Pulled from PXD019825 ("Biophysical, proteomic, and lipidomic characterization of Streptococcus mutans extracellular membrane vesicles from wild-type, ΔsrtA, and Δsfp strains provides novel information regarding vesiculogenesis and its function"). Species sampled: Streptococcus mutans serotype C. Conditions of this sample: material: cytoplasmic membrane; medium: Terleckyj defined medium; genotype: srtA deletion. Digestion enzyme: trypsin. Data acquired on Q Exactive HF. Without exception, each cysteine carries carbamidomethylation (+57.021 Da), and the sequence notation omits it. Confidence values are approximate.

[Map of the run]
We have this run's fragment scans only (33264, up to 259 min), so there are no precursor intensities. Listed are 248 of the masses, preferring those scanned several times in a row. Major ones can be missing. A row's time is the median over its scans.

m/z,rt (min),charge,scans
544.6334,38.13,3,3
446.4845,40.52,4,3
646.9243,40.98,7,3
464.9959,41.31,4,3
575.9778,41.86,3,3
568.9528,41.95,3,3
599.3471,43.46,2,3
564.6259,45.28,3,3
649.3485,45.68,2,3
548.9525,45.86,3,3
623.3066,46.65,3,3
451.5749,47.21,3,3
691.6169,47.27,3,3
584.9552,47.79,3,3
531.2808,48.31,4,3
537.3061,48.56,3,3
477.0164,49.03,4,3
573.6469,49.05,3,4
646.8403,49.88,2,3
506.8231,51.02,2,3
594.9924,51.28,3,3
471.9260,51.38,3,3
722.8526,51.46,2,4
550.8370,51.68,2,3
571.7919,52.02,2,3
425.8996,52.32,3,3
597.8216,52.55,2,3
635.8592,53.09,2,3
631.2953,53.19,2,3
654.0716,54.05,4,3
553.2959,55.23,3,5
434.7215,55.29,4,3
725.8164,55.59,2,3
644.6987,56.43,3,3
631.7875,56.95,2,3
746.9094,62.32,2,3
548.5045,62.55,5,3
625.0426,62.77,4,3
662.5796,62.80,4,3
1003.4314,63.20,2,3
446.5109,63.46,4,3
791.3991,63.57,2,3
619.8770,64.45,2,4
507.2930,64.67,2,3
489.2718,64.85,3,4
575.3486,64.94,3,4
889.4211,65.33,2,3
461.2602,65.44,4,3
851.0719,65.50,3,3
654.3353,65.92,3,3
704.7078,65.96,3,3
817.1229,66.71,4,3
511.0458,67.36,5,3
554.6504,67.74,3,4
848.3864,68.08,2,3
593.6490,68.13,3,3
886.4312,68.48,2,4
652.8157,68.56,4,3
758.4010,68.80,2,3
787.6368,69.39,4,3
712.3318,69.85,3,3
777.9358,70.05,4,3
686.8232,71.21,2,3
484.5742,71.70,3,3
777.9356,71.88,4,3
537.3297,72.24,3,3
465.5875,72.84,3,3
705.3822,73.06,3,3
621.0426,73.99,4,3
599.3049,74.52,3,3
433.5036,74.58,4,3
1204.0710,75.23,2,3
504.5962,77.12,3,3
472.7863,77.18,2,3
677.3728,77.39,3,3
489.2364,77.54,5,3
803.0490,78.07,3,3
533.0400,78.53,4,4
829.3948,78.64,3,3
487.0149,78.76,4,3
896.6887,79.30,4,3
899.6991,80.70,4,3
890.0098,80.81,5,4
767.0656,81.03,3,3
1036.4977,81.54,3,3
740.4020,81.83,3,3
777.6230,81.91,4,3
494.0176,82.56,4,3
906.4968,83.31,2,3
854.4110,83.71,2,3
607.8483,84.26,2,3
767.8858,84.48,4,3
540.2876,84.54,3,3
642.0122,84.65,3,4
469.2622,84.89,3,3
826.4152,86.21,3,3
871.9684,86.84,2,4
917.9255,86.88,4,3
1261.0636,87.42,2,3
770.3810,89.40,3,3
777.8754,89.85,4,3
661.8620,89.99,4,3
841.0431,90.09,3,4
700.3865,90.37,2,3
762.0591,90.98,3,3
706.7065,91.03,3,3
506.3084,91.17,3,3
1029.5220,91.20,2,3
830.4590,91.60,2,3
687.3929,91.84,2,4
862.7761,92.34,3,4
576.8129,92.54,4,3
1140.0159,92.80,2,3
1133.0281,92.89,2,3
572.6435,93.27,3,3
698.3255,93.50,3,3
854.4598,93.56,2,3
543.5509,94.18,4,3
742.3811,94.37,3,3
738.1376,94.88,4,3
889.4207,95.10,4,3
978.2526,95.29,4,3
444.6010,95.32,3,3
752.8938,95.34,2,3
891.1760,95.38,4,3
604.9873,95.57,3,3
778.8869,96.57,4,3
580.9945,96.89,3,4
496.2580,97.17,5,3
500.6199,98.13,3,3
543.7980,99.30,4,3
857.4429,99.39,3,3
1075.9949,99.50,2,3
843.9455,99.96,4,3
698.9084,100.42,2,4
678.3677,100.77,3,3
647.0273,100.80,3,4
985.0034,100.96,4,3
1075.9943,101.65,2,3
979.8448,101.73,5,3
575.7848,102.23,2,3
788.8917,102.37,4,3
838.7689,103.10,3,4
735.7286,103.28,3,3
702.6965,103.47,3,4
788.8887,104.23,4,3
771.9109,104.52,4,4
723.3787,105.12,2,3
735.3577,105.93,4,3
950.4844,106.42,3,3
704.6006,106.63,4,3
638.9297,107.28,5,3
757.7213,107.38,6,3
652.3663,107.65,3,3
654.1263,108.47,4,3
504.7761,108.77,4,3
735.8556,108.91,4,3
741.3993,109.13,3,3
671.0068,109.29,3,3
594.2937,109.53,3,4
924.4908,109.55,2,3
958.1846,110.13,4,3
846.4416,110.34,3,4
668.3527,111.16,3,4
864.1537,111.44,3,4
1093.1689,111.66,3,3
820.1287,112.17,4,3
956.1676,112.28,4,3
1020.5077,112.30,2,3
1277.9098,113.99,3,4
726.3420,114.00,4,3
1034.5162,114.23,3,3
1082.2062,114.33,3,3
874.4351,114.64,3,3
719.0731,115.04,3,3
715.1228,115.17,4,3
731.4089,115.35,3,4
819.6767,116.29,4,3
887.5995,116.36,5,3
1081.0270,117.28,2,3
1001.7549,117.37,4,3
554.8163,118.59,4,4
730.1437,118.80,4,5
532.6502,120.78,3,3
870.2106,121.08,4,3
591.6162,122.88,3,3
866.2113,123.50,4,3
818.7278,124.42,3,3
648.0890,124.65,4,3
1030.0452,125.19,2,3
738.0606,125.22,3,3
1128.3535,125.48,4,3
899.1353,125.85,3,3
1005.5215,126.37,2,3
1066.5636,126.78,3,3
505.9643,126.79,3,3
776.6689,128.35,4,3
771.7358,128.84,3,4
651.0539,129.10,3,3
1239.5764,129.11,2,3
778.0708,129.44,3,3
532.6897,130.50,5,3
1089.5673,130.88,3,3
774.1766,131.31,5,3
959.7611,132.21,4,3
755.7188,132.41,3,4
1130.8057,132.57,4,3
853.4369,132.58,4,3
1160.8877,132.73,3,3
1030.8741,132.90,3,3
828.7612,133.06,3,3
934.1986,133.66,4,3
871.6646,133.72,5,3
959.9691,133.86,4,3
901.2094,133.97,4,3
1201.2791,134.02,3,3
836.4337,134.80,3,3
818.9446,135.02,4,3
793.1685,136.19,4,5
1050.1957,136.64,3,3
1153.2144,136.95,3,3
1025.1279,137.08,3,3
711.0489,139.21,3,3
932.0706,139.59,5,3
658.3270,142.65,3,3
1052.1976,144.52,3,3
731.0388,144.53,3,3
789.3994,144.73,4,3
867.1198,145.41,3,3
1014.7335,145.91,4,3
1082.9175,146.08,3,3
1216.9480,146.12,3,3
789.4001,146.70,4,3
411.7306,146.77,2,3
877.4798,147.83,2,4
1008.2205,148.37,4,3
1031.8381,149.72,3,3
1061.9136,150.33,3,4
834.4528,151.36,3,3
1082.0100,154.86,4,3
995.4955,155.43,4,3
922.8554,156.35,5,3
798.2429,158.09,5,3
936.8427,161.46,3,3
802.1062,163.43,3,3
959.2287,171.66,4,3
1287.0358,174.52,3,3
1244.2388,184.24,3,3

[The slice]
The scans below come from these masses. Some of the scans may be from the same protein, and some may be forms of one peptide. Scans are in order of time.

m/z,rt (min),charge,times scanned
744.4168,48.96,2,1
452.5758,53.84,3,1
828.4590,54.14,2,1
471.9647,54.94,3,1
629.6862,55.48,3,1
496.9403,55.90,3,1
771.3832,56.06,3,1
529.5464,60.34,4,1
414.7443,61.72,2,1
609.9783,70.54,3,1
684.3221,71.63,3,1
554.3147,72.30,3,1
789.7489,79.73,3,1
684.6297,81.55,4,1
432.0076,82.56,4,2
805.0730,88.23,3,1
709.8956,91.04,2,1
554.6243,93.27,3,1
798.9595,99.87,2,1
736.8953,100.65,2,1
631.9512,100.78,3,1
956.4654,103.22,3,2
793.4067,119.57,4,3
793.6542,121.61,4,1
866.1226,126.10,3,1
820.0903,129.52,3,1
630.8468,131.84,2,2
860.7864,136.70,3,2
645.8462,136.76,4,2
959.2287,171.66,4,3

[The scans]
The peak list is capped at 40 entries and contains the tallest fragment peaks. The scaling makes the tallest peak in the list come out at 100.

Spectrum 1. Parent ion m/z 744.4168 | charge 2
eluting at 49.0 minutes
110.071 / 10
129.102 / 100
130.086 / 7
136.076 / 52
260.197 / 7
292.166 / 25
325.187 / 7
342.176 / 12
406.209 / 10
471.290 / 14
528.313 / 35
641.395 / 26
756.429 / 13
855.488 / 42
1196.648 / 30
Best candidate: YKNNIVDLGPNLK, confident
Source protein: ABC transporter permease/substrate binding protein (IGS65_002940, A0AAX1K4T5)
Explained peaks: 129.102 [y1-18], 130.086 [y1-17], 136.076 [immonium Y], 260.197 [y2], 292.166 [b2], 325.187 [internal-PNL], 342.176 [internal-NNI], 406.209 [b3], 471.290 [y4], 528.313 [y5], 641.395 [y6], 756.429 [y7], 855.488 [y8], 1196.648 [y11]

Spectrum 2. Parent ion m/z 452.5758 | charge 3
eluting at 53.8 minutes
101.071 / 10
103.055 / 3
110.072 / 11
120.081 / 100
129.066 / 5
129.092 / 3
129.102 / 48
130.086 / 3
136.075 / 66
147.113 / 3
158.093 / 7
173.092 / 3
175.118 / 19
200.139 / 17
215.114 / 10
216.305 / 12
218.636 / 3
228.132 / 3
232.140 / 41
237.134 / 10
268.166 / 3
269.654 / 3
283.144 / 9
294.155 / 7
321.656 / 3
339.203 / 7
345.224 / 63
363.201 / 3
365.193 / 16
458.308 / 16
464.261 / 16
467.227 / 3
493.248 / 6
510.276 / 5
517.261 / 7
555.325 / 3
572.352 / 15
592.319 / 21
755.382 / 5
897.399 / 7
Best candidate: unknown

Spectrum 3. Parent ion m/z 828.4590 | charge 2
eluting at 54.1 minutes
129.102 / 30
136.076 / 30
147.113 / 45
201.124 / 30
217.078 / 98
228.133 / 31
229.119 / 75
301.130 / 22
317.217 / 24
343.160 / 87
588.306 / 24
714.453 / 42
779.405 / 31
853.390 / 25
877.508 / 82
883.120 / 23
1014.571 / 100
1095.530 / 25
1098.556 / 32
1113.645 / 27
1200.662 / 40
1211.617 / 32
Best candidate: VENLSVHYGVIQAVK, confident
Source protein: Branched chain amino acid ABC transporter, ATP-binding protein (livF, Q8DSU4)
Explained peaks: 129.102 [y1-18], 136.076 [immonium Y], 147.113 [y1], 201.124 [a2], 228.133 [internal-NL], 229.119 [b2], 301.130 [internal-HY], 317.217 [y3], 343.160 [b3], 714.453 [y7], 779.405 [b7], 877.508 [y8], 1014.571 [y9], 1098.556 [b10], 1113.645 [y10], 1200.662 [y11]

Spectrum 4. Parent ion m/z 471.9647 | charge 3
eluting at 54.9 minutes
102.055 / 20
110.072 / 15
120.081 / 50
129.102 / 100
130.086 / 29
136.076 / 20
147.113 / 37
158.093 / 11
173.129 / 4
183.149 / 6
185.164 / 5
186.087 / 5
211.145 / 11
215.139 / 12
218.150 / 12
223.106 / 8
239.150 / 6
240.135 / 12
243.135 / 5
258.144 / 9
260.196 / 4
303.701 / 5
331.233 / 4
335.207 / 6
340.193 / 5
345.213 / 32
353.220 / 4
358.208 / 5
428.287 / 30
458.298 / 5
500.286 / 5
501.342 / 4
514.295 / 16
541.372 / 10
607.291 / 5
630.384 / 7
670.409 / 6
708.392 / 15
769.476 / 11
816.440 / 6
Best candidate: QKLFKVELPLAK, confident
Source protein: ABC transporter permease/substrate binding protein (IGS65_002940, A0AAX1K4T5)
Explained peaks: 102.055 [immonium E], 120.081 [b2-18^2], 129.102 [y1-18], 130.086 [y1-17], 147.113 [y1], 218.150 [y2], 239.150 [b2-18], 240.135 [b2-17], 331.233 [y3], 353.220 [b3-17], 428.287 [y4], 500.286 [b4-17], 541.372 [y5], 670.409 [y6], 769.476 [y7]

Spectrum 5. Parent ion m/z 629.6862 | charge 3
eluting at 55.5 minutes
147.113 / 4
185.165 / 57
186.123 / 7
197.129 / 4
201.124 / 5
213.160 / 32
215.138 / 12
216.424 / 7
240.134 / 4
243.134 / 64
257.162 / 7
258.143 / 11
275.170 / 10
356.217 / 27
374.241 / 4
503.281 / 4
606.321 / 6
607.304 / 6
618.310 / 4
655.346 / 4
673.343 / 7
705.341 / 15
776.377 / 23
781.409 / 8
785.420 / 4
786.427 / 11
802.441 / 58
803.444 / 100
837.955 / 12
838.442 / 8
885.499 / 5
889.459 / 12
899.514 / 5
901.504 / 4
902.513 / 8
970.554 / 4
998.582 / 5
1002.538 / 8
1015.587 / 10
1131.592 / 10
Best candidate: IVLSGTGKELLASDEVQK, confident
Source protein: Branched chain amino acid ABC transporter, ATP-binding protein (livF, Q8DSU4)
Explained peaks: 147.113 [y1], 185.165 [a2], 213.160 [b2], 257.162 [y2-18], 258.143 [y2-17], 275.170 [y2], 374.241 [y3], 503.281 [y4], 618.310 [y5], 705.341 [y6], 776.377 [y7], 781.409 [y15^2], 837.955 [y16^2], 885.499 [b9], 889.459 [y8], 998.582 [b10], 1002.538 [y9], 1131.592 [y10]
Likely also present: LELVPVTTQTR/2 at m/z 628.86, with 243.134 [b2], 356.217 [b3], 606.321 [y5], 802.441 [y7], 901.504 [y8]

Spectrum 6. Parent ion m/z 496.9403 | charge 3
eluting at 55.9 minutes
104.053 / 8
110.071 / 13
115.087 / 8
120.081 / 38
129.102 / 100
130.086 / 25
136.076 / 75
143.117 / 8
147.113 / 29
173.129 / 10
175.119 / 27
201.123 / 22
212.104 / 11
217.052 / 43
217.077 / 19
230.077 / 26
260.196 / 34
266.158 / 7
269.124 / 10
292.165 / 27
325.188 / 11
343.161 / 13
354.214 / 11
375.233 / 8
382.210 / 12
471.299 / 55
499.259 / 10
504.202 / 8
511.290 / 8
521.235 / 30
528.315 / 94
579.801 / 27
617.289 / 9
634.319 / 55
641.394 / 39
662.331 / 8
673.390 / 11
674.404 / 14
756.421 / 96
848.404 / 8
Compared with scan 1, the neutral mass is about 0.98 Da heavier. Shared peaks include that scan's b2, y2, y4, y5, y6 and y7.
Best candidate: YKN(deam)NIVDLGPNLK, tentative; or YKNN(deam)IVDLGPNLK, tentative
Source protein: ABC transporter permease/substrate binding protein (IGS65_002940, A0AAX1K4T5)
Explained peaks (best match): 129.102 [y1-18], 130.086 [y1-17], 136.076 [immonium Y], 147.113 [y1], 212.104 [internal-PN], 230.077 [internal-N(deam)N], 260.196 [y2], 269.124 [internal-GPN], 292.165 [b2], 325.188 [internal-PNL], 343.161 [internal-N(deam)NI], 382.210 [internal-LGPN], 471.299 [y4], 504.202 [b4-17], 511.290 [y5-17], 521.235 [b4], 528.315 [y5], 617.289 [b5-17], 634.319 [b5], 641.394 [y6], 756.421 [y7], 848.404 [b7]

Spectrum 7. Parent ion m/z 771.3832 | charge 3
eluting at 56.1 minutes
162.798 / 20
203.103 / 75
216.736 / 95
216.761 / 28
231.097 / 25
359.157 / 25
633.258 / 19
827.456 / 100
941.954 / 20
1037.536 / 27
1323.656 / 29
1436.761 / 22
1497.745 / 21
Best candidate: TEQASAGVMISASHNPALDNGIK as its M+1 isotope, tentative
Source protein: Phosphoglucosamine mutase (glmM, Q8DTC6), if the peptide is right
Explained peaks: 203.103 [a2], 231.097 [b2], 359.157 [b3], 827.456 [y8], 1323.656 [y13], 1436.761 [y14]

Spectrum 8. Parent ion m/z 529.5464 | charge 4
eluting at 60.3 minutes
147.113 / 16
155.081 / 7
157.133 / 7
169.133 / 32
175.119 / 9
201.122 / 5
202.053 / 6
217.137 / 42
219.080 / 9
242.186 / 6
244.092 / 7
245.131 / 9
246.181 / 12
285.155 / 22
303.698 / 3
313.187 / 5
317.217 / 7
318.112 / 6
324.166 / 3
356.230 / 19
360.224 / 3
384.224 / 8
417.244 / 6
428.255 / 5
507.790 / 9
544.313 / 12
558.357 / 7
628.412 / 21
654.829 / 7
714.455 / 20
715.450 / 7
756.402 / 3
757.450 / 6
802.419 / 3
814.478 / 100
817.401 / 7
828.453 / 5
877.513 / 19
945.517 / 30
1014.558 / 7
Against scan 3, this peptide measures about 459.25 Da heavier. The peaks in common include scan 3's y1, y3, y7, y8 and y9. Moved by the same mass: that scan's b3 to 802.419 (b7 here).
Best candidate: AM(ox)LKVENLSVHYGVIQAVK, confident
Source protein: Branched chain amino acid ABC transporter, ATP-binding protein (livF, Q8DSU4)
Explained peaks: 147.113 [y1], 155.081 [b2-64], 219.080 [b2], 246.181 [y2], 313.187 [internal-IQA], 317.217 [y3], 324.166 [internal-SVH], 428.255 [y4-17], 507.790 [y9^2], 558.357 [y5], 714.455 [y7], 802.419 [b7], 828.453 [y15^2], 877.513 [y8], 1014.558 [y9]
Likely also present: IMGEVGILAR/2 at m/z 529.80, with 175.119 [y1], 245.131 [b2], 628.412 [y6], 757.450 [y7], 814.478 [y8], 945.517 [y9]

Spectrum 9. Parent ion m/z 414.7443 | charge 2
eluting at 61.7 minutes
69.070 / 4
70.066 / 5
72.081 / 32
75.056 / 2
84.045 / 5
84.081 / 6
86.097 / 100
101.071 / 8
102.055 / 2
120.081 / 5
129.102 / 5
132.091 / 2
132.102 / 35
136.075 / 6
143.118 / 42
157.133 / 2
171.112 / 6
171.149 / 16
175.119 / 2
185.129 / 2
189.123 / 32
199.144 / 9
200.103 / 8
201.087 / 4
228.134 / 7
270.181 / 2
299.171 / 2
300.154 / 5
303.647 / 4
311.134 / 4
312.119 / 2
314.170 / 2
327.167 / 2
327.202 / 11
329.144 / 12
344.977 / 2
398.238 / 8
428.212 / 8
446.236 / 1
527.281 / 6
Best candidate: VVQAEIGI, confident
Source protein: a variant or close relative of Phosphoglucosamine mutase (glmM, Q8DTC6)
Explained peaks: 72.081 [immonium V], 84.045 [immonium E-18], 86.097 [immonium L/I], 101.071 [immonium Q], 102.055 [immonium E], 132.102 [y1], 171.112 [y2-18], 171.149 [a2], 189.123 [y2], 199.144 [b2], 200.103 [internal-QA], 201.087 [internal-AE], 228.134 [internal-VQ], 299.171 [internal-VQA], 300.154 [internal-EIG], 311.134 [internal-QAE-18], 314.170 [internal-AEI], 327.202 [b3], 329.144 [internal-QAE], 398.238 [b4], 428.212 [internal-VQAE], 527.281 [b5]

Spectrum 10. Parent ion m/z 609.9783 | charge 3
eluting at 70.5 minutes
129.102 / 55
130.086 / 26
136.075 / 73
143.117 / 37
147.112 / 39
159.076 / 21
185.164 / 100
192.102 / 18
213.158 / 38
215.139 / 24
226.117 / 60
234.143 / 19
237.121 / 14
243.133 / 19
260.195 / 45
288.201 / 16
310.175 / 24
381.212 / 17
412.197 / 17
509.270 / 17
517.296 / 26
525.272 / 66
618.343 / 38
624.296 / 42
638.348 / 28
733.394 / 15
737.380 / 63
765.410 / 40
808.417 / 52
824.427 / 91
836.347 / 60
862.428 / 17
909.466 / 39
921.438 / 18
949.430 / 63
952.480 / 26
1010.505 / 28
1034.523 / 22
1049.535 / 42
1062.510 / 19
Best candidate: LVSASTGAMTTALDQAYK, confident
Source protein: ABC transporter permease/substrate binding protein (IGS65_002940, A0AAX1K4T5)
Explained peaks: 129.102 [y1-18], 130.086 [y1-17], 136.075 [immonium Y], 147.112 [y1], 185.164 [a2], 213.158 [b2], 310.175 [y2], 381.212 [y3], 509.270 [y4], 624.296 [y5], 737.380 [y6], 808.417 [y7], 909.466 [y8], 1010.505 [y9]

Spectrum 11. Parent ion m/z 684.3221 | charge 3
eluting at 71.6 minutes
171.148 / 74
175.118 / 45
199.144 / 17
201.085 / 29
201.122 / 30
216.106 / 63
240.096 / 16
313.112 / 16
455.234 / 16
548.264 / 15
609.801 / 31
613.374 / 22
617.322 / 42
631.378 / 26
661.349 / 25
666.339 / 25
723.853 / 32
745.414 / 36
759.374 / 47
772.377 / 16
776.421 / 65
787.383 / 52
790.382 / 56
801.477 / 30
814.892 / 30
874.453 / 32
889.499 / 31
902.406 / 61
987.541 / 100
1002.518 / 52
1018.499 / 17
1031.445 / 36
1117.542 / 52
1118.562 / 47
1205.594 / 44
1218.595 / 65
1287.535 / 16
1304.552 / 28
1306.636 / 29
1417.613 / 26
Best candidate: VVSSNFLCLEN(deam)GGAFHNGK, fairly confident
Source protein: Putative gluconeogenesis factor (IGS65_001805, A0AAX1K403)
Explained peaks: 171.148 [a2], 199.144 [b2], 455.234 [y4], 787.383 [y8], 902.406 [y9], 1002.518 [b9-18], 1031.445 [y10], 1287.535 [y12-17], 1304.552 [y12]

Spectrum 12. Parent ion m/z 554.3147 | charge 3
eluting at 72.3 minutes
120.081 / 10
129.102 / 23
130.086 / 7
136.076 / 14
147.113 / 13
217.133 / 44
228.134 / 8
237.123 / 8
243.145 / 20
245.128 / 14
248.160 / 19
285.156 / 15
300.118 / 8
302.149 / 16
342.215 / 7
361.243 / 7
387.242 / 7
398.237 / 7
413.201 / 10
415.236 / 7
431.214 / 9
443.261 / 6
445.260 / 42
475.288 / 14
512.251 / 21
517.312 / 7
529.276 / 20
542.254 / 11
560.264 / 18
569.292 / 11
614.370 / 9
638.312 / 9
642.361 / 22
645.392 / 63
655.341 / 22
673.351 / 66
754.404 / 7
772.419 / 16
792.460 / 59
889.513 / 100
Best candidate: NKTESLVPFGLNITK, confident
Source protein: Glycerol-3-phosphate acyltransferase (plsY, P59255)
Explained peaks: 120.081 [immonium F], 129.102 [y1-18], 130.086 [y1-17], 147.113 [y1], 217.133 [internal-PF-28], 228.134 [internal-LN], 237.123 [b4^2], 243.145 [b2], 245.128 [internal-PF], 248.160 [y2], 285.156 [internal-GLN], 302.149 [internal-PFG], 361.243 [y3], 398.237 [internal-GLNI], 415.236 [internal-PFGL], 431.214 [internal-TESL], 445.260 [y8^2], 475.288 [y4], 529.276 [internal-PFGLN], 542.254 [b5-18], 560.264 [b5], 642.361 [internal-PFGLNI], 645.392 [y6], 655.341 [b6-18], 673.351 [b6], 754.404 [b7-18], 772.419 [b7], 792.460 [y7], 889.513 [y8]

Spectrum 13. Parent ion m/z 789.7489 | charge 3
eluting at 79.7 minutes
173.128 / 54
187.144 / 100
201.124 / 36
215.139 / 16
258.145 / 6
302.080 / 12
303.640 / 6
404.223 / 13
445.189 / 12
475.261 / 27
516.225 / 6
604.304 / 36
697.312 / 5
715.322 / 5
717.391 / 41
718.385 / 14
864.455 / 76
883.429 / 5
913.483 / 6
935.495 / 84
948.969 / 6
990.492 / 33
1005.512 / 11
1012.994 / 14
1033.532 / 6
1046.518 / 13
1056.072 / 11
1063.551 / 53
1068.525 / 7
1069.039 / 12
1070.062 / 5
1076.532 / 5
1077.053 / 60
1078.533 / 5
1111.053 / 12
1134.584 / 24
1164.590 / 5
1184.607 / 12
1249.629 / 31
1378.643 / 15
Best candidate: TISGLVRPSSGEINFLGNDIQK with a sodium ion in place of a proton (+21.982 Da); the site is not settled, tentative
Source protein: Branched chain amino acid ABC transporter, ATP-binding protein (livF, Q8DSU4), if the peptide is right
Explained peaks: 187.144 [a2], 215.139 [b2], 258.145 [y2-17], 913.483 [b18-17^2], 990.492 [b19^2], 1033.532 [y19^2], 1068.525 [y20-17^2], 1077.053 [y20^2], 1111.053 [b21^2]

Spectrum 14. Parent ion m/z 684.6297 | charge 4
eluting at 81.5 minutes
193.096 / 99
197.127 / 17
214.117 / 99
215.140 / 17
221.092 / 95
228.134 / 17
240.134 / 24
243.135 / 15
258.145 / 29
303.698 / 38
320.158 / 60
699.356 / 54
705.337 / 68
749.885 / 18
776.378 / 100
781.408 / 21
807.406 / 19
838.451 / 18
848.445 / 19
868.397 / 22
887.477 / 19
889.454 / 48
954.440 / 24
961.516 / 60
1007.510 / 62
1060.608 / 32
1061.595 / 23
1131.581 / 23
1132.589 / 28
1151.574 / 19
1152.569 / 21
Best candidate: GYVLETGKIVLSGTGKELLASDEVQK as its M+1 isotope, fairly confident
Source protein: Branched chain amino acid ABC transporter, ATP-binding protein (livF, Q8DSU4)
Explained peaks: 193.096 [a2], 221.092 [b2], 228.134 [internal-VQ], 243.135 [y4-18^2], 258.145 [y2-17], 320.158 [b3], 705.337 [y6], 776.378 [y7], 781.408 [y15^2], 848.445 [b8], 887.477 [y17^2], 889.454 [y8], 1060.608 [b10], 1131.581 [y10], 1132.589 [y10+i]

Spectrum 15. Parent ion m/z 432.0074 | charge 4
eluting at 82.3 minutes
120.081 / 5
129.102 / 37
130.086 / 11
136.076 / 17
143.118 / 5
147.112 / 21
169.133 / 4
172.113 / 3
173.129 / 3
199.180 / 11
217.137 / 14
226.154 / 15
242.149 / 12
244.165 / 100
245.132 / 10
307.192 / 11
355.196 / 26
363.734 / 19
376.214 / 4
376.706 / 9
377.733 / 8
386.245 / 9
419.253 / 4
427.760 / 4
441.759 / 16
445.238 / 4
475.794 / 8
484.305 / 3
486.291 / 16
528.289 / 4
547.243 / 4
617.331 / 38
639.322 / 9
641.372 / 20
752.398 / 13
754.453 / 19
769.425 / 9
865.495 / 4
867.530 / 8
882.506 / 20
Best candidate: KRNEILQLLMLEPK, confident
Source protein: Fe-S cluster assembly ATPase SufC (sufC, A0AAX1K0V3)
Explained peaks: 129.102 [y1-18], 130.086 [y1-17], 147.112 [y1], 217.137 [internal-LM-28], 226.154 [y2-18], 242.149 [internal-LQ], 244.165 [y2], 245.132 [internal-LM], 355.196 [y3-18], 377.733 [b6^2], 441.759 [b7^2], 486.291 [y4], 528.289 [b4], 617.331 [y5], 641.372 [b5], 754.453 [b6], 865.495 [b7-17], 882.506 [b7]

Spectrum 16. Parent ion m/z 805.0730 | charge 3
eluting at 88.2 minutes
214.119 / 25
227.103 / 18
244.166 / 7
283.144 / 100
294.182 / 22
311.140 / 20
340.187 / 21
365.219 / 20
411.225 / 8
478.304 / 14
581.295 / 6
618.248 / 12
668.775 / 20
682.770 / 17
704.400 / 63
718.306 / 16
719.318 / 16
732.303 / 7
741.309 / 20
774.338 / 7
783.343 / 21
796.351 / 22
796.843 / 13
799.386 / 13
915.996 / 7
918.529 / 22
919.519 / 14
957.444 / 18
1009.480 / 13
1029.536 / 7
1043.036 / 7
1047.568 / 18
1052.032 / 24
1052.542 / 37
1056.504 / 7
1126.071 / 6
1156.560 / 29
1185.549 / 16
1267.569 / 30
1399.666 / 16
Best candidate: YFGTDGVRGEANVELTPELAFK, fairly confident
Source protein: Phosphoglucosamine mutase (glmM, Q8DTC6)
Explained peaks: 214.119 [internal-NV], 227.103 [internal-PE], 283.144 [a2], 294.182 [y2], 311.140 [b2], 340.187 [internal-PEL], 365.219 [y3], 411.225 [internal-PELA], 478.304 [y4], 704.400 [y6], 799.386 [precursor-17^3], 918.529 [y8], 1043.036 [y20-18^2], 1047.568 [y9], 1052.032 [y20^2], 1052.542 [y20^2+i], 1267.569 [b12]

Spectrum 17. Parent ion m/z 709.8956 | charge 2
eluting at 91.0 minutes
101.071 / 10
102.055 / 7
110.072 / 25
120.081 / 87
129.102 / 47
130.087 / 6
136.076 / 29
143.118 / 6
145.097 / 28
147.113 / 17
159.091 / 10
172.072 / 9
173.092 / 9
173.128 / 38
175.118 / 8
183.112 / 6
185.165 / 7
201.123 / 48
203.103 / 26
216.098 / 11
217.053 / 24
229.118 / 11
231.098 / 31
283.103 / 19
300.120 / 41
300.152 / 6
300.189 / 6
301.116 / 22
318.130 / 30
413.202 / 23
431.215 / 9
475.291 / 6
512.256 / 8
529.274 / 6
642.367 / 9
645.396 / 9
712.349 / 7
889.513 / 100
Against scan 12, the neutral mass is about 242.15 Da lighter. Recurring here: scan 12's y1, y4, y6 and y8. Moved by the same mass: that scan's b6 to 431.215 (b4 here).
Best candidate: TESLVPFGLNITK, confident
Source protein: Glycerol-3-phosphate acyltransferase (plsY, P59255)
Explained peaks: 102.055 [immonium E], 120.081 [immonium F], 129.102 [y1-18], 130.087 [y1-17], 147.113 [y1], 173.128 [internal-SL-28], 183.112 [internal-SL-18], 201.123 [internal-SL], 203.103 [a2], 231.098 [b2], 300.120 [b3-18], 318.130 [b3], 413.202 [b4-18], 431.215 [b4], 475.291 [y4], 529.274 [internal-PFGLN], 642.367 [internal-PFGLNI], 645.396 [y6], 889.513 [y8]

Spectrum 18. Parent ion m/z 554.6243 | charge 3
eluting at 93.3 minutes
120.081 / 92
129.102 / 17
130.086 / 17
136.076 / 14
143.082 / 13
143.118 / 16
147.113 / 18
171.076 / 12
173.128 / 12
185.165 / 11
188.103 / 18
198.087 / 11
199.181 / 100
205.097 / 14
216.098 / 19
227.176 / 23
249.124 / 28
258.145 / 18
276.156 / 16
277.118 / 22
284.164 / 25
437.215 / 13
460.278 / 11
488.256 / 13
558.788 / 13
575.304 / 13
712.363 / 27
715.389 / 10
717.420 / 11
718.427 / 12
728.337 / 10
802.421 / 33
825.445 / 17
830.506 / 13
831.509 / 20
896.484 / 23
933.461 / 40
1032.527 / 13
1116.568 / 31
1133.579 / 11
Best candidate: NTIVTTVMSNLGFHK, fairly confident
Source protein: Phosphoglucosamine mutase (glmM, Q8DTC6)
Explained peaks: 120.081 [immonium F], 129.102 [y1-18], 130.086 [y1-17], 147.113 [y1], 188.103 [a2], 198.087 [b2-18], 216.098 [b2], 488.256 [y4], 715.389 [y6], 802.421 [y7], 933.461 [y8], 1032.527 [y9], 1133.579 [y10]
Likely also present: LIFGIGYALHDAIEK/3 at m/z 553.97, with 227.176 [b2], 276.156 [y2], 460.278 [y4], 575.304 [y5], 712.363 [y6], 825.445 [y7], 896.484 [y8], 1116.568 [y10]

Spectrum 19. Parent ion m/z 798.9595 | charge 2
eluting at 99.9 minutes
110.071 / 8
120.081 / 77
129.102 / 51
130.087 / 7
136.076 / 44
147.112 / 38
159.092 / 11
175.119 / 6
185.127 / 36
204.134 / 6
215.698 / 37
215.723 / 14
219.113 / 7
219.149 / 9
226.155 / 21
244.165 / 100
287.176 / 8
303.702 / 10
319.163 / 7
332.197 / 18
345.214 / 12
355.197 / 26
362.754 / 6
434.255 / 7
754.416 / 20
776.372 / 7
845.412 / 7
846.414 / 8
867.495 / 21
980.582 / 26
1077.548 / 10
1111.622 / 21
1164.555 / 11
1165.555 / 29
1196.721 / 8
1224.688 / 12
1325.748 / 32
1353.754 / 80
Relative to scan 15, this peptide measures about 128.10 Da lighter. Recurring here: that scan's y1 and y2. Shifted by that mass: scan 15's b7 to 754.416 (b6 here).
Best candidate: RNEILQLLMLEPK, confident
Source protein: Fe-S cluster assembly ATPase SufC (sufC, A0AAX1K0V3)
Explained peaks: 129.102 [y1-18], 130.087 [y1-17], 147.112 [y1], 226.155 [y2-18], 244.165 [y2], 355.197 [y3-18], 434.255 [b7^2], 754.416 [b6], 867.495 [b7], 980.582 [b8], 1111.622 [b9], 1325.748 [a11], 1353.754 [b11]

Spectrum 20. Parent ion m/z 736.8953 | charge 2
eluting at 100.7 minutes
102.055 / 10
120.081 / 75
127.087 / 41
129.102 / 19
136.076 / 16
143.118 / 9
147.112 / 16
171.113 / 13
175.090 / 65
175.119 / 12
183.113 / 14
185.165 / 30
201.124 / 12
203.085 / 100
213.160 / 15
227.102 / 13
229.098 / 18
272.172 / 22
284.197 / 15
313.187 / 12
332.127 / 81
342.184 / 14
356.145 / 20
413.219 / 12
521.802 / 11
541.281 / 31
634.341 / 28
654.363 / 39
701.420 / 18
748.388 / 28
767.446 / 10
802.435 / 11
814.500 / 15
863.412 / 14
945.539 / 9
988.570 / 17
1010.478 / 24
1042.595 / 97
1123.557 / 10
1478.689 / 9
Best candidate: AMEVPMIAQIIEK, confident
Source protein: Phosphoglucosamine mutase (glmM, Q8DTC6)
Explained peaks: 102.055 [immonium E], 129.102 [y1-18], 147.112 [y1], 175.090 [a2], 203.085 [b2], 229.098 [internal-PM], 313.187 [internal-IAQ], 332.127 [b3], 342.184 [internal-PMI], 413.219 [internal-PMIA], 521.802 [y9^2], 541.281 [internal-PMIAQ], 654.363 [internal-PMIAQI], 701.420 [y6], 814.500 [y7], 945.539 [y8], 1042.595 [y9]
Likely also present: VIFTDGGQFLEDGSPEEIFDNPQHPR/4 at m/z 736.85, with 175.119 [y1], 213.160 [b2], 272.172 [y2], 634.341 [y5], 748.388 [y6], 863.412 [y7], 1010.478 [y8], 1123.557 [y9]

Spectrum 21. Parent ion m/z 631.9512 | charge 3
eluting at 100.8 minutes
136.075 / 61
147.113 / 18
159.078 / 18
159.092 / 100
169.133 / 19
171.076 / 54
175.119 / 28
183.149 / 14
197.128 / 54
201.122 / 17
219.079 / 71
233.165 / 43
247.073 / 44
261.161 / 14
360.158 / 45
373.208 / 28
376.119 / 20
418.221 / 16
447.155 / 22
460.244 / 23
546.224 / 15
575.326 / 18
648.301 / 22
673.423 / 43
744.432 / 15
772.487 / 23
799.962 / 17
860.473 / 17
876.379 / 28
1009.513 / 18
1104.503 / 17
Best candidate: DMEAVMLDINNGMSPEK, confident
Source protein: ABC transporter permease/substrate binding protein (IGS65_002940, A0AAX1K4T5)
Explained peaks: 147.113 [y1], 219.079 [a2], 247.073 [b2], 360.158 [internal-MLD], 373.208 [y3], 376.119 [b3], 447.155 [b4], 460.244 [y4], 546.224 [b5], 648.301 [y6], 876.379 [y8], 1104.503 [y10]

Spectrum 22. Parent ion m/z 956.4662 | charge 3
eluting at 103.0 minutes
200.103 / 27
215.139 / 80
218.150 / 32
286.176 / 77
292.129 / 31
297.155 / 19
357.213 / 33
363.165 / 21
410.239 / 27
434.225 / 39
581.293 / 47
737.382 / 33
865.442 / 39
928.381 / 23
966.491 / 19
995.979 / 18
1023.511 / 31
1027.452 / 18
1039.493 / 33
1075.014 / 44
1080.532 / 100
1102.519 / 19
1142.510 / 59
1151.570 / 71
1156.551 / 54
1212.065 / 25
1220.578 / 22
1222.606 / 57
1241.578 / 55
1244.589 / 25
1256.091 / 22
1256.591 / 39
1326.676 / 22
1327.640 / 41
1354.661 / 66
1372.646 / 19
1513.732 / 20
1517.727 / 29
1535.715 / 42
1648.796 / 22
Best candidate: no reliable match

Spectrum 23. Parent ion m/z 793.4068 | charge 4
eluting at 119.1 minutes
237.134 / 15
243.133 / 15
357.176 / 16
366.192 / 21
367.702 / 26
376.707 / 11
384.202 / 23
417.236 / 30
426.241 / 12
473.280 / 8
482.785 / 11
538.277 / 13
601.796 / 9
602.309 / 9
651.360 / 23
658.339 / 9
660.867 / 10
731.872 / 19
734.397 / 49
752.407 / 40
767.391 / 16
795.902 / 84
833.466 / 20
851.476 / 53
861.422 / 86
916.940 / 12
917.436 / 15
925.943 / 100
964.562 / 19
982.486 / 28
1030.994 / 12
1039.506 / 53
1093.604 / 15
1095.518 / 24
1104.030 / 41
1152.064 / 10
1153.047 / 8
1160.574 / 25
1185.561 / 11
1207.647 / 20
Best candidate: HVFPGLTVLENLEMGAFLSNNREENLAR, confident
Source protein: Branched chain amino acid ABC transporter, ATP-binding protein (livF, Q8DSU4)
Explained peaks: 237.134 [b2], 243.133 [internal-LE], 357.176 [internal-LEN], 366.192 [y6^2], 367.702 [b7-18^2], 376.707 [b7^2], 384.202 [b3], 417.236 [b8-18^2], 426.241 [b8^2], 473.280 [y4], 482.785 [b9^2], 538.277 [b5], 601.796 [y10^2], 651.360 [b6], 658.339 [y11^2], 660.867 [b12^2], 731.872 [y12^2], 734.397 [b7-18], 752.407 [b7], 767.391 [y13^2], 795.902 [y14^2], 833.466 [b8-18], 851.476 [b8], 861.422 [y15^2], 916.940 [y16-18^2], 917.436 [y16-17^2], 925.943 [y16^2], 964.562 [b9], 982.486 [y17^2], 1030.994 [y18-17^2], 1039.506 [y18^2], 1093.604 [b10], 1095.518 [y19-17^2], 1104.030 [y19^2], 1152.064 [y20-17^2], 1160.574 [y20^2], 1185.561 [y10-17], 1207.647 [b11]

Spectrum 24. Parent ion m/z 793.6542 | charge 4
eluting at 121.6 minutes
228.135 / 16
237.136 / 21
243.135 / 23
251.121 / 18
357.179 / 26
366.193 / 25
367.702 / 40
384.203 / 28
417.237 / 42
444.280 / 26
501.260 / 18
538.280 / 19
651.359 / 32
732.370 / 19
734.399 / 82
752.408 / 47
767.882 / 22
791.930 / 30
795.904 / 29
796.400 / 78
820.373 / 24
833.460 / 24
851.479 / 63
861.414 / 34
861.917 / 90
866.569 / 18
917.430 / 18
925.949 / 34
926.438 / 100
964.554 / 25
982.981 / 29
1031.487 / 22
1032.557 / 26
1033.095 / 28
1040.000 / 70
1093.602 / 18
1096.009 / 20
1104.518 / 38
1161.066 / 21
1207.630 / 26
Best candidate: HVFPGLTVLENLEMGAFLSN(deam)NREENLAR, tentative; or HVFPGLTVLENLEMGAFLSNNREEN(deam)LAR, tentative; or HVFPGLTVLENLEMGAFLSNN(deam)REENLAR, doubtful
Source protein: Branched chain amino acid ABC transporter, ATP-binding protein (livF, Q8DSU4)
Explained peaks (best match): 228.135 [internal-NL], 237.136 [b2], 243.135 [internal-LE], 357.179 [y6-18^2], 366.193 [y6^2], 367.702 [b7-18^2], 384.203 [b3], 417.237 [b8-18^2], 501.260 [y8^2], 538.280 [b5], 651.359 [b6], 732.370 [y12^2], 734.399 [b7-18], 752.408 [b7], 767.882 [y13^2], 796.400 [y14^2], 833.460 [b8-18], 851.479 [b8], 861.917 [y15^2], 917.430 [y16-18^2], 926.438 [y16^2], 964.554 [b9], 982.981 [y17^2], 1031.487 [y18-17^2], 1040.000 [y18^2], 1093.602 [b10], 1096.009 [y19-17^2], 1104.518 [y19^2], 1161.066 [y20^2], 1207.630 [b11]

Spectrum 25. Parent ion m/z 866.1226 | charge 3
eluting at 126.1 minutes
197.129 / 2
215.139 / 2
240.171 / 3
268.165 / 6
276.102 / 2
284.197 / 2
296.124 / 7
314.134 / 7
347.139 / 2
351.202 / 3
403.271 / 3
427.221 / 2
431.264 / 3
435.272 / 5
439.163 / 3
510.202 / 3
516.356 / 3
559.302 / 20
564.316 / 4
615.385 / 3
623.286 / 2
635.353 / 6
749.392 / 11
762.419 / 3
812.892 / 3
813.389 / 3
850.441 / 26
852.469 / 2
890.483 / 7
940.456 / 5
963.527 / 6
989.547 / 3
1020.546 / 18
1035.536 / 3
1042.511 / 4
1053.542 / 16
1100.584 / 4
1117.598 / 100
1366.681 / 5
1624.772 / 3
Best candidate: LGLFLAM(ox)QYPSEIPGITNAEFIR, confident
Source protein: Fe-S cluster assembly ATPase SufC (sufC, A0AAX1K0V3)
Explained peaks: 197.129 [internal-IT-18], 215.139 [internal-IT], 268.165 [internal-IPG], 276.102 [internal-M(ox)Q], 284.197 [b3], 296.124 [internal-PSE-18], 314.134 [internal-PSE], 347.139 [internal-AM(ox)Q], 403.271 [a4], 427.221 [internal-PSEI], 431.264 [b4], 435.272 [y3], 439.163 [internal-M(ox)QY], 510.202 [internal-AM(ox)QY], 559.302 [y10^2], 564.316 [y4], 615.385 [b6], 635.353 [y5], 749.392 [y6], 762.419 [b7], 850.441 [y7], 890.483 [b8], 963.527 [y8], 989.547 [b9-64], 1020.546 [y9], 1035.536 [b9-18], 1053.542 [b9], 1100.584 [y10-17], 1117.598 [y10], 1366.681 [b12]

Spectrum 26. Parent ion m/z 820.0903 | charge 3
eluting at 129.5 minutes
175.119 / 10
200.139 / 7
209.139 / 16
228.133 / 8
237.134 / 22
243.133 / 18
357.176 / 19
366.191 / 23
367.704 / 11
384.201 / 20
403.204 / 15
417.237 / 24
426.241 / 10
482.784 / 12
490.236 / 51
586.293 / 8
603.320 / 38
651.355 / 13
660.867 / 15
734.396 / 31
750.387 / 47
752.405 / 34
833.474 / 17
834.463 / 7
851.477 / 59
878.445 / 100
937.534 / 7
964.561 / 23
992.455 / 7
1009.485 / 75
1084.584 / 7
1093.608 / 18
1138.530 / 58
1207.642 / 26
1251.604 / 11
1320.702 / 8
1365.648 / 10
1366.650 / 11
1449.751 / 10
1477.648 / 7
Relative to scan 23, the neutral mass is about 712.35 Da lighter. The peaks in common include that scan's b7, b8, b8^2, b9, b9^2, b10, b11 and b12^2.
Best candidate: HVFPGLTVLENLEMGAFLSNNR, confident
Source protein: Branched chain amino acid ABC transporter, ATP-binding protein (livF, Q8DSU4)
Explained peaks: 175.119 [y1], 200.139 [internal-NL-28], 209.139 [a2], 228.133 [internal-NL], 237.134 [b2], 243.133 [internal-LE], 357.176 [internal-LEN], 366.191 [b3-18], 367.704 [b7-18^2], 384.201 [b3], 403.204 [y3], 417.237 [b8-18^2], 426.241 [b8^2], 482.784 [b9^2], 490.236 [y4], 586.293 [y5-17], 603.320 [y5], 651.355 [b6], 660.867 [b12^2], 734.396 [b7-18], 750.387 [y6], 752.405 [b7], 833.474 [b8-18], 851.477 [b8], 878.445 [y8], 964.561 [b9], 992.455 [y9-17], 1009.485 [y9], 1093.608 [b10], 1138.530 [y10], 1207.642 [b11], 1251.604 [y11], 1365.648 [y12], 1366.650 [y12+i]

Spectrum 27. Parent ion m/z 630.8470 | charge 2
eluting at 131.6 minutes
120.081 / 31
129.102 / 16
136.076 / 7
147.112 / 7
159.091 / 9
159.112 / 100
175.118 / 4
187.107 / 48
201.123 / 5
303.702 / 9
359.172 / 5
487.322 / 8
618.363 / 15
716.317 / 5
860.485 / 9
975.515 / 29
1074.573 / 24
Best candidate: SVVDELMNLIK, confident
Source protein: Putative gluconeogenesis factor (IGS65_001805, A0AAX1K403)
Explained peaks: 129.102 [y1-18], 147.112 [y1], 159.112 [a2], 187.107 [b2], 359.172 [internal-LMN], 487.322 [y4], 618.363 [y5], 860.485 [y7], 975.515 [y8], 1074.573 [y9]

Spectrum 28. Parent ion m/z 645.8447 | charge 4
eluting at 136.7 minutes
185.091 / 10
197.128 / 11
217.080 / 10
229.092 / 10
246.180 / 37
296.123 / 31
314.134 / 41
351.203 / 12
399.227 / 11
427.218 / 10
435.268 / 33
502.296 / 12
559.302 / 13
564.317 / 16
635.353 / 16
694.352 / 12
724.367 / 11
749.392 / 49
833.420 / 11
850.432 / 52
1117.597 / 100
Compared with scan 25, this peptide measures about 16.00 Da lighter. Shared peaks include scan 25's y3, y4, y5, y6, y7, y10 and y10^2.
Best candidate: LGLFLAMQYPSEIPGITNAEFIR, fairly confident
Source protein: Fe-S cluster assembly ATPase SufC (sufC, A0AAX1K0V3)
Explained peaks: 185.091 [internal-PS], 217.080 [internal-SE], 296.123 [internal-PSE-18], 314.134 [internal-PSE], 427.218 [internal-PSEI], 435.268 [y3], 559.302 [y10^2], 564.317 [y4], 635.353 [y5], 749.392 [y6], 833.420 [y7-17], 850.432 [y7], 1117.597 [y10]

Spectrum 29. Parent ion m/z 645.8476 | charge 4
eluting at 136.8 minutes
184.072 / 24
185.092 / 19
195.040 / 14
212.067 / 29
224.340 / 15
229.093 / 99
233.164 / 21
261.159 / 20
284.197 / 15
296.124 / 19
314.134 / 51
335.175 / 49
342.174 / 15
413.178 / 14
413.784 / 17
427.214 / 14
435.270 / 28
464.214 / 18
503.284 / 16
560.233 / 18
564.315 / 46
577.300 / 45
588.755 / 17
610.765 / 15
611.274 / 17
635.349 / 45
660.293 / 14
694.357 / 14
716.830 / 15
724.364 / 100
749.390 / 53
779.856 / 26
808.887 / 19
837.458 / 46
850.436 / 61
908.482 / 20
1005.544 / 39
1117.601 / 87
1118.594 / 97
The same precursor as scan 28 and at about the same time. Shared peaks include that scan's y3, y4, y5, y6, y7 and y10.
Best candidate: LGLFLAMQYPSEIPGITNAEFIR, fairly confident
Source protein: Fe-S cluster assembly ATPase SufC (sufC, A0AAX1K0V3)
Explained peaks: 284.197 [b3], 296.124 [internal-PSE-18], 314.134 [internal-PSE], 427.214 [internal-PSEI], 435.270 [y3], 564.315 [y4], 635.349 [y5], 749.390 [y6], 850.436 [y7], 1117.601 [y10], 1118.594 [y10+i]

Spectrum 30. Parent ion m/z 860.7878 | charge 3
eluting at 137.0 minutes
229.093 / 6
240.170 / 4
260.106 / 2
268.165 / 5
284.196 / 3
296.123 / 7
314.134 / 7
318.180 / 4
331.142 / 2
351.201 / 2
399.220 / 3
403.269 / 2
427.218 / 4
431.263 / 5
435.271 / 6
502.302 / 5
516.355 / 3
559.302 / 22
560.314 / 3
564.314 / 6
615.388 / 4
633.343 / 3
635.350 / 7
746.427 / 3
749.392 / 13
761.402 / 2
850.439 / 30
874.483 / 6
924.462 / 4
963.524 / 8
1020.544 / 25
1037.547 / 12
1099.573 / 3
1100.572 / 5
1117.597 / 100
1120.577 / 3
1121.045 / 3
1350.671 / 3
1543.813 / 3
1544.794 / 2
Same neutral mass as scan 28, in a different charge state and at about the same time. Recurring here: that scan's y3, y4, y5, y6, y7, y10 and y10^2.
Best candidate: LGLFLAMQYPSEIPGITNAEFIR, confident
Source protein: Fe-S cluster assembly ATPase SufC (sufC, A0AAX1K0V3)
Explained peaks: 260.106 [internal-MQ], 268.165 [internal-IPG], 284.196 [b3], 296.123 [internal-PSE-18], 314.134 [internal-PSE], 318.180 [y5^2], 331.142 [internal-AMQ], 403.269 [a4], 427.218 [internal-PSEI], 431.263 [b4], 435.271 [y3], 559.302 [y10^2], 564.314 [y4], 615.388 [b6], 635.350 [y5], 746.427 [b7], 749.392 [y6], 850.439 [y7], 874.483 [b8], 963.524 [y8], 1020.544 [y9], 1037.547 [b9], 1100.572 [y10-17], 1117.597 [y10], 1350.671 [b12], 1543.813 [y14]

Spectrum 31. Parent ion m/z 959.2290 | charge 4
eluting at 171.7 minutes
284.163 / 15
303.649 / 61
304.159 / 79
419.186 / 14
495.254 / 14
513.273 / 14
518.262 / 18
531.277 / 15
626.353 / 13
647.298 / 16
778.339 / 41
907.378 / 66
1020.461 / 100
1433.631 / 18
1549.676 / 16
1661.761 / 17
Best candidate: STLSAAIMGNPIFEVTQGEILLDGENILEMEVDER, fairly confident
Source protein: Fe-S cluster assembly ATPase SufC (sufC, A0AAX1K0V3)
Explained peaks: 284.163 [b3-18], 304.159 [y2], 419.186 [y3], 513.273 [b6-18], 518.262 [y4], 531.277 [b6], 626.353 [b7-18], 647.298 [y5], 778.339 [y6], 907.378 [y7], 1020.461 [y8], 1433.631 [y12], 1661.761 [y14]

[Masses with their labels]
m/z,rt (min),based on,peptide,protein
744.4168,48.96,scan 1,YKNNIVDLGPNLK,ABC transporter permease/substrate binding protein (A0AAX1K4T5)
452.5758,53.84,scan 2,unassigned,-
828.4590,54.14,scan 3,VENLSVHYGVIQAVK,livF
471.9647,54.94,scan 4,QKLFKVELPLAK,ABC transporter permease/substrate binding protein (A0AAX1K4T5)
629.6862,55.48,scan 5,IVLSGTGKELLASDEVQK,livF
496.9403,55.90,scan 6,YKN(deam)NIVDLGPNLK (site uncertain),ABC transporter permease/substrate binding protein (A0AAX1K4T5)
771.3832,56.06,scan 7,TEQASAGVMISASHNPALDNGIK as its M+1 isotope (uncertain),"glmM, if the peptide is right"
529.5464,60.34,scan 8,AM(ox)LKVENLSVHYGVIQAVK,livF
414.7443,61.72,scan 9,VVQAEIGI,a variant or close relative of glmM
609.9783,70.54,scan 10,LVSASTGAMTTALDQAYK,ABC transporter permease/substrate binding protein (A0AAX1K4T5)
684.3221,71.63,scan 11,VVSSNFLCLEN(deam)GGAFHNGK,Putative gluconeogenesis factor (A0AAX1K403)
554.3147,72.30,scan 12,NKTESLVPFGLNITK,plsY
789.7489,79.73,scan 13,"TISGLVRPSSGEINFLGNDIQK plus a sodium ion in place of a proton (+21.982 Da), site not determined (only a guess)","livF, if the peptide is right"
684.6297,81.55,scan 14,GYVLETGKIVLSGTGKELLASDEVQK as its M+1 isotope,livF
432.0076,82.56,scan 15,KRNEILQLLMLEPK,sufC
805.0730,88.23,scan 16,YFGTDGVRGEANVELTPELAFK,glmM
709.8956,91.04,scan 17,TESLVPFGLNITK,plsY
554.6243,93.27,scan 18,NTIVTTVMSNLGFHK,glmM
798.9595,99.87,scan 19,RNEILQLLMLEPK,sufC
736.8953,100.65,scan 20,AMEVPMIAQIIEK,glmM
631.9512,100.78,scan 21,DMEAVMLDINNGMSPEK,ABC transporter permease/substrate binding protein (A0AAX1K4T5)
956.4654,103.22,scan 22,unassigned,-
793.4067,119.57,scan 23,HVFPGLTVLENLEMGAFLSNNREENLAR,livF
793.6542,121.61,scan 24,HVFPGLTVLENLEMGAFLSN(deam)NREENLAR (site uncertain),livF
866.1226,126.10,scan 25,LGLFLAM(ox)QYPSEIPGITNAEFIR,sufC
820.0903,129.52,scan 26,HVFPGLTVLENLEMGAFLSNNR,livF
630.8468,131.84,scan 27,SVVDELMNLIK,Putative gluconeogenesis factor (A0AAX1K403)
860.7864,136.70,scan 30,LGLFLAMQYPSEIPGITNAEFIR,sufC
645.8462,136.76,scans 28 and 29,LGLFLAMQYPSEIPGITNAEFIR,sufC
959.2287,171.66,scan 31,STLSAAIMGNPIFEVTQGEILLDGENILEMEVDER,sufC

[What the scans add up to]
- Scans 1, 4, 6, 10 and 21: 4 peptides of ABC transporter permease/substrate binding protein (IGS65_002940, A0AAX1K4T5). These scans cover residues 199-210, 389-401, 458-475 and 540-556 of its 576 residues.
- Scans 3, 5, 8, 14, 23, 24 and 26: 6 peptides of Branched chain amino acid ABC transporter, ATP-binding protein (livF, Q8DSU4). These scans cover residues 2-20, 88-115 and 206-231 of its 236 residues. Scan 13 may belong here too.
- Scans 9, 16, 18 and 20: 4 peptides of Phosphoglucosamine mutase (glmM, Q8DTC6) or of its close relatives. Scan 7 may belong here too.
- Scans 11 and 27: 2 peptides of Putative gluconeogenesis factor (IGS65_001805, A0AAX1K403). These scans cover residues 292-321 of its 325 residues.
- Scans 12 and 17: 2 peptides of Glycerol-3-phosphate acyltransferase (plsY, P59255). These scans cover residues 194-208 of its 212 residues.
- Scans 15, 19, 25, 28, 29, 30 and 31: 4 peptides of Fe-S cluster assembly ATPase SufC (sufC, A0AAX1K0V3). These scans cover residues 43-77, 80-102 and 152-165 of its 256 residues.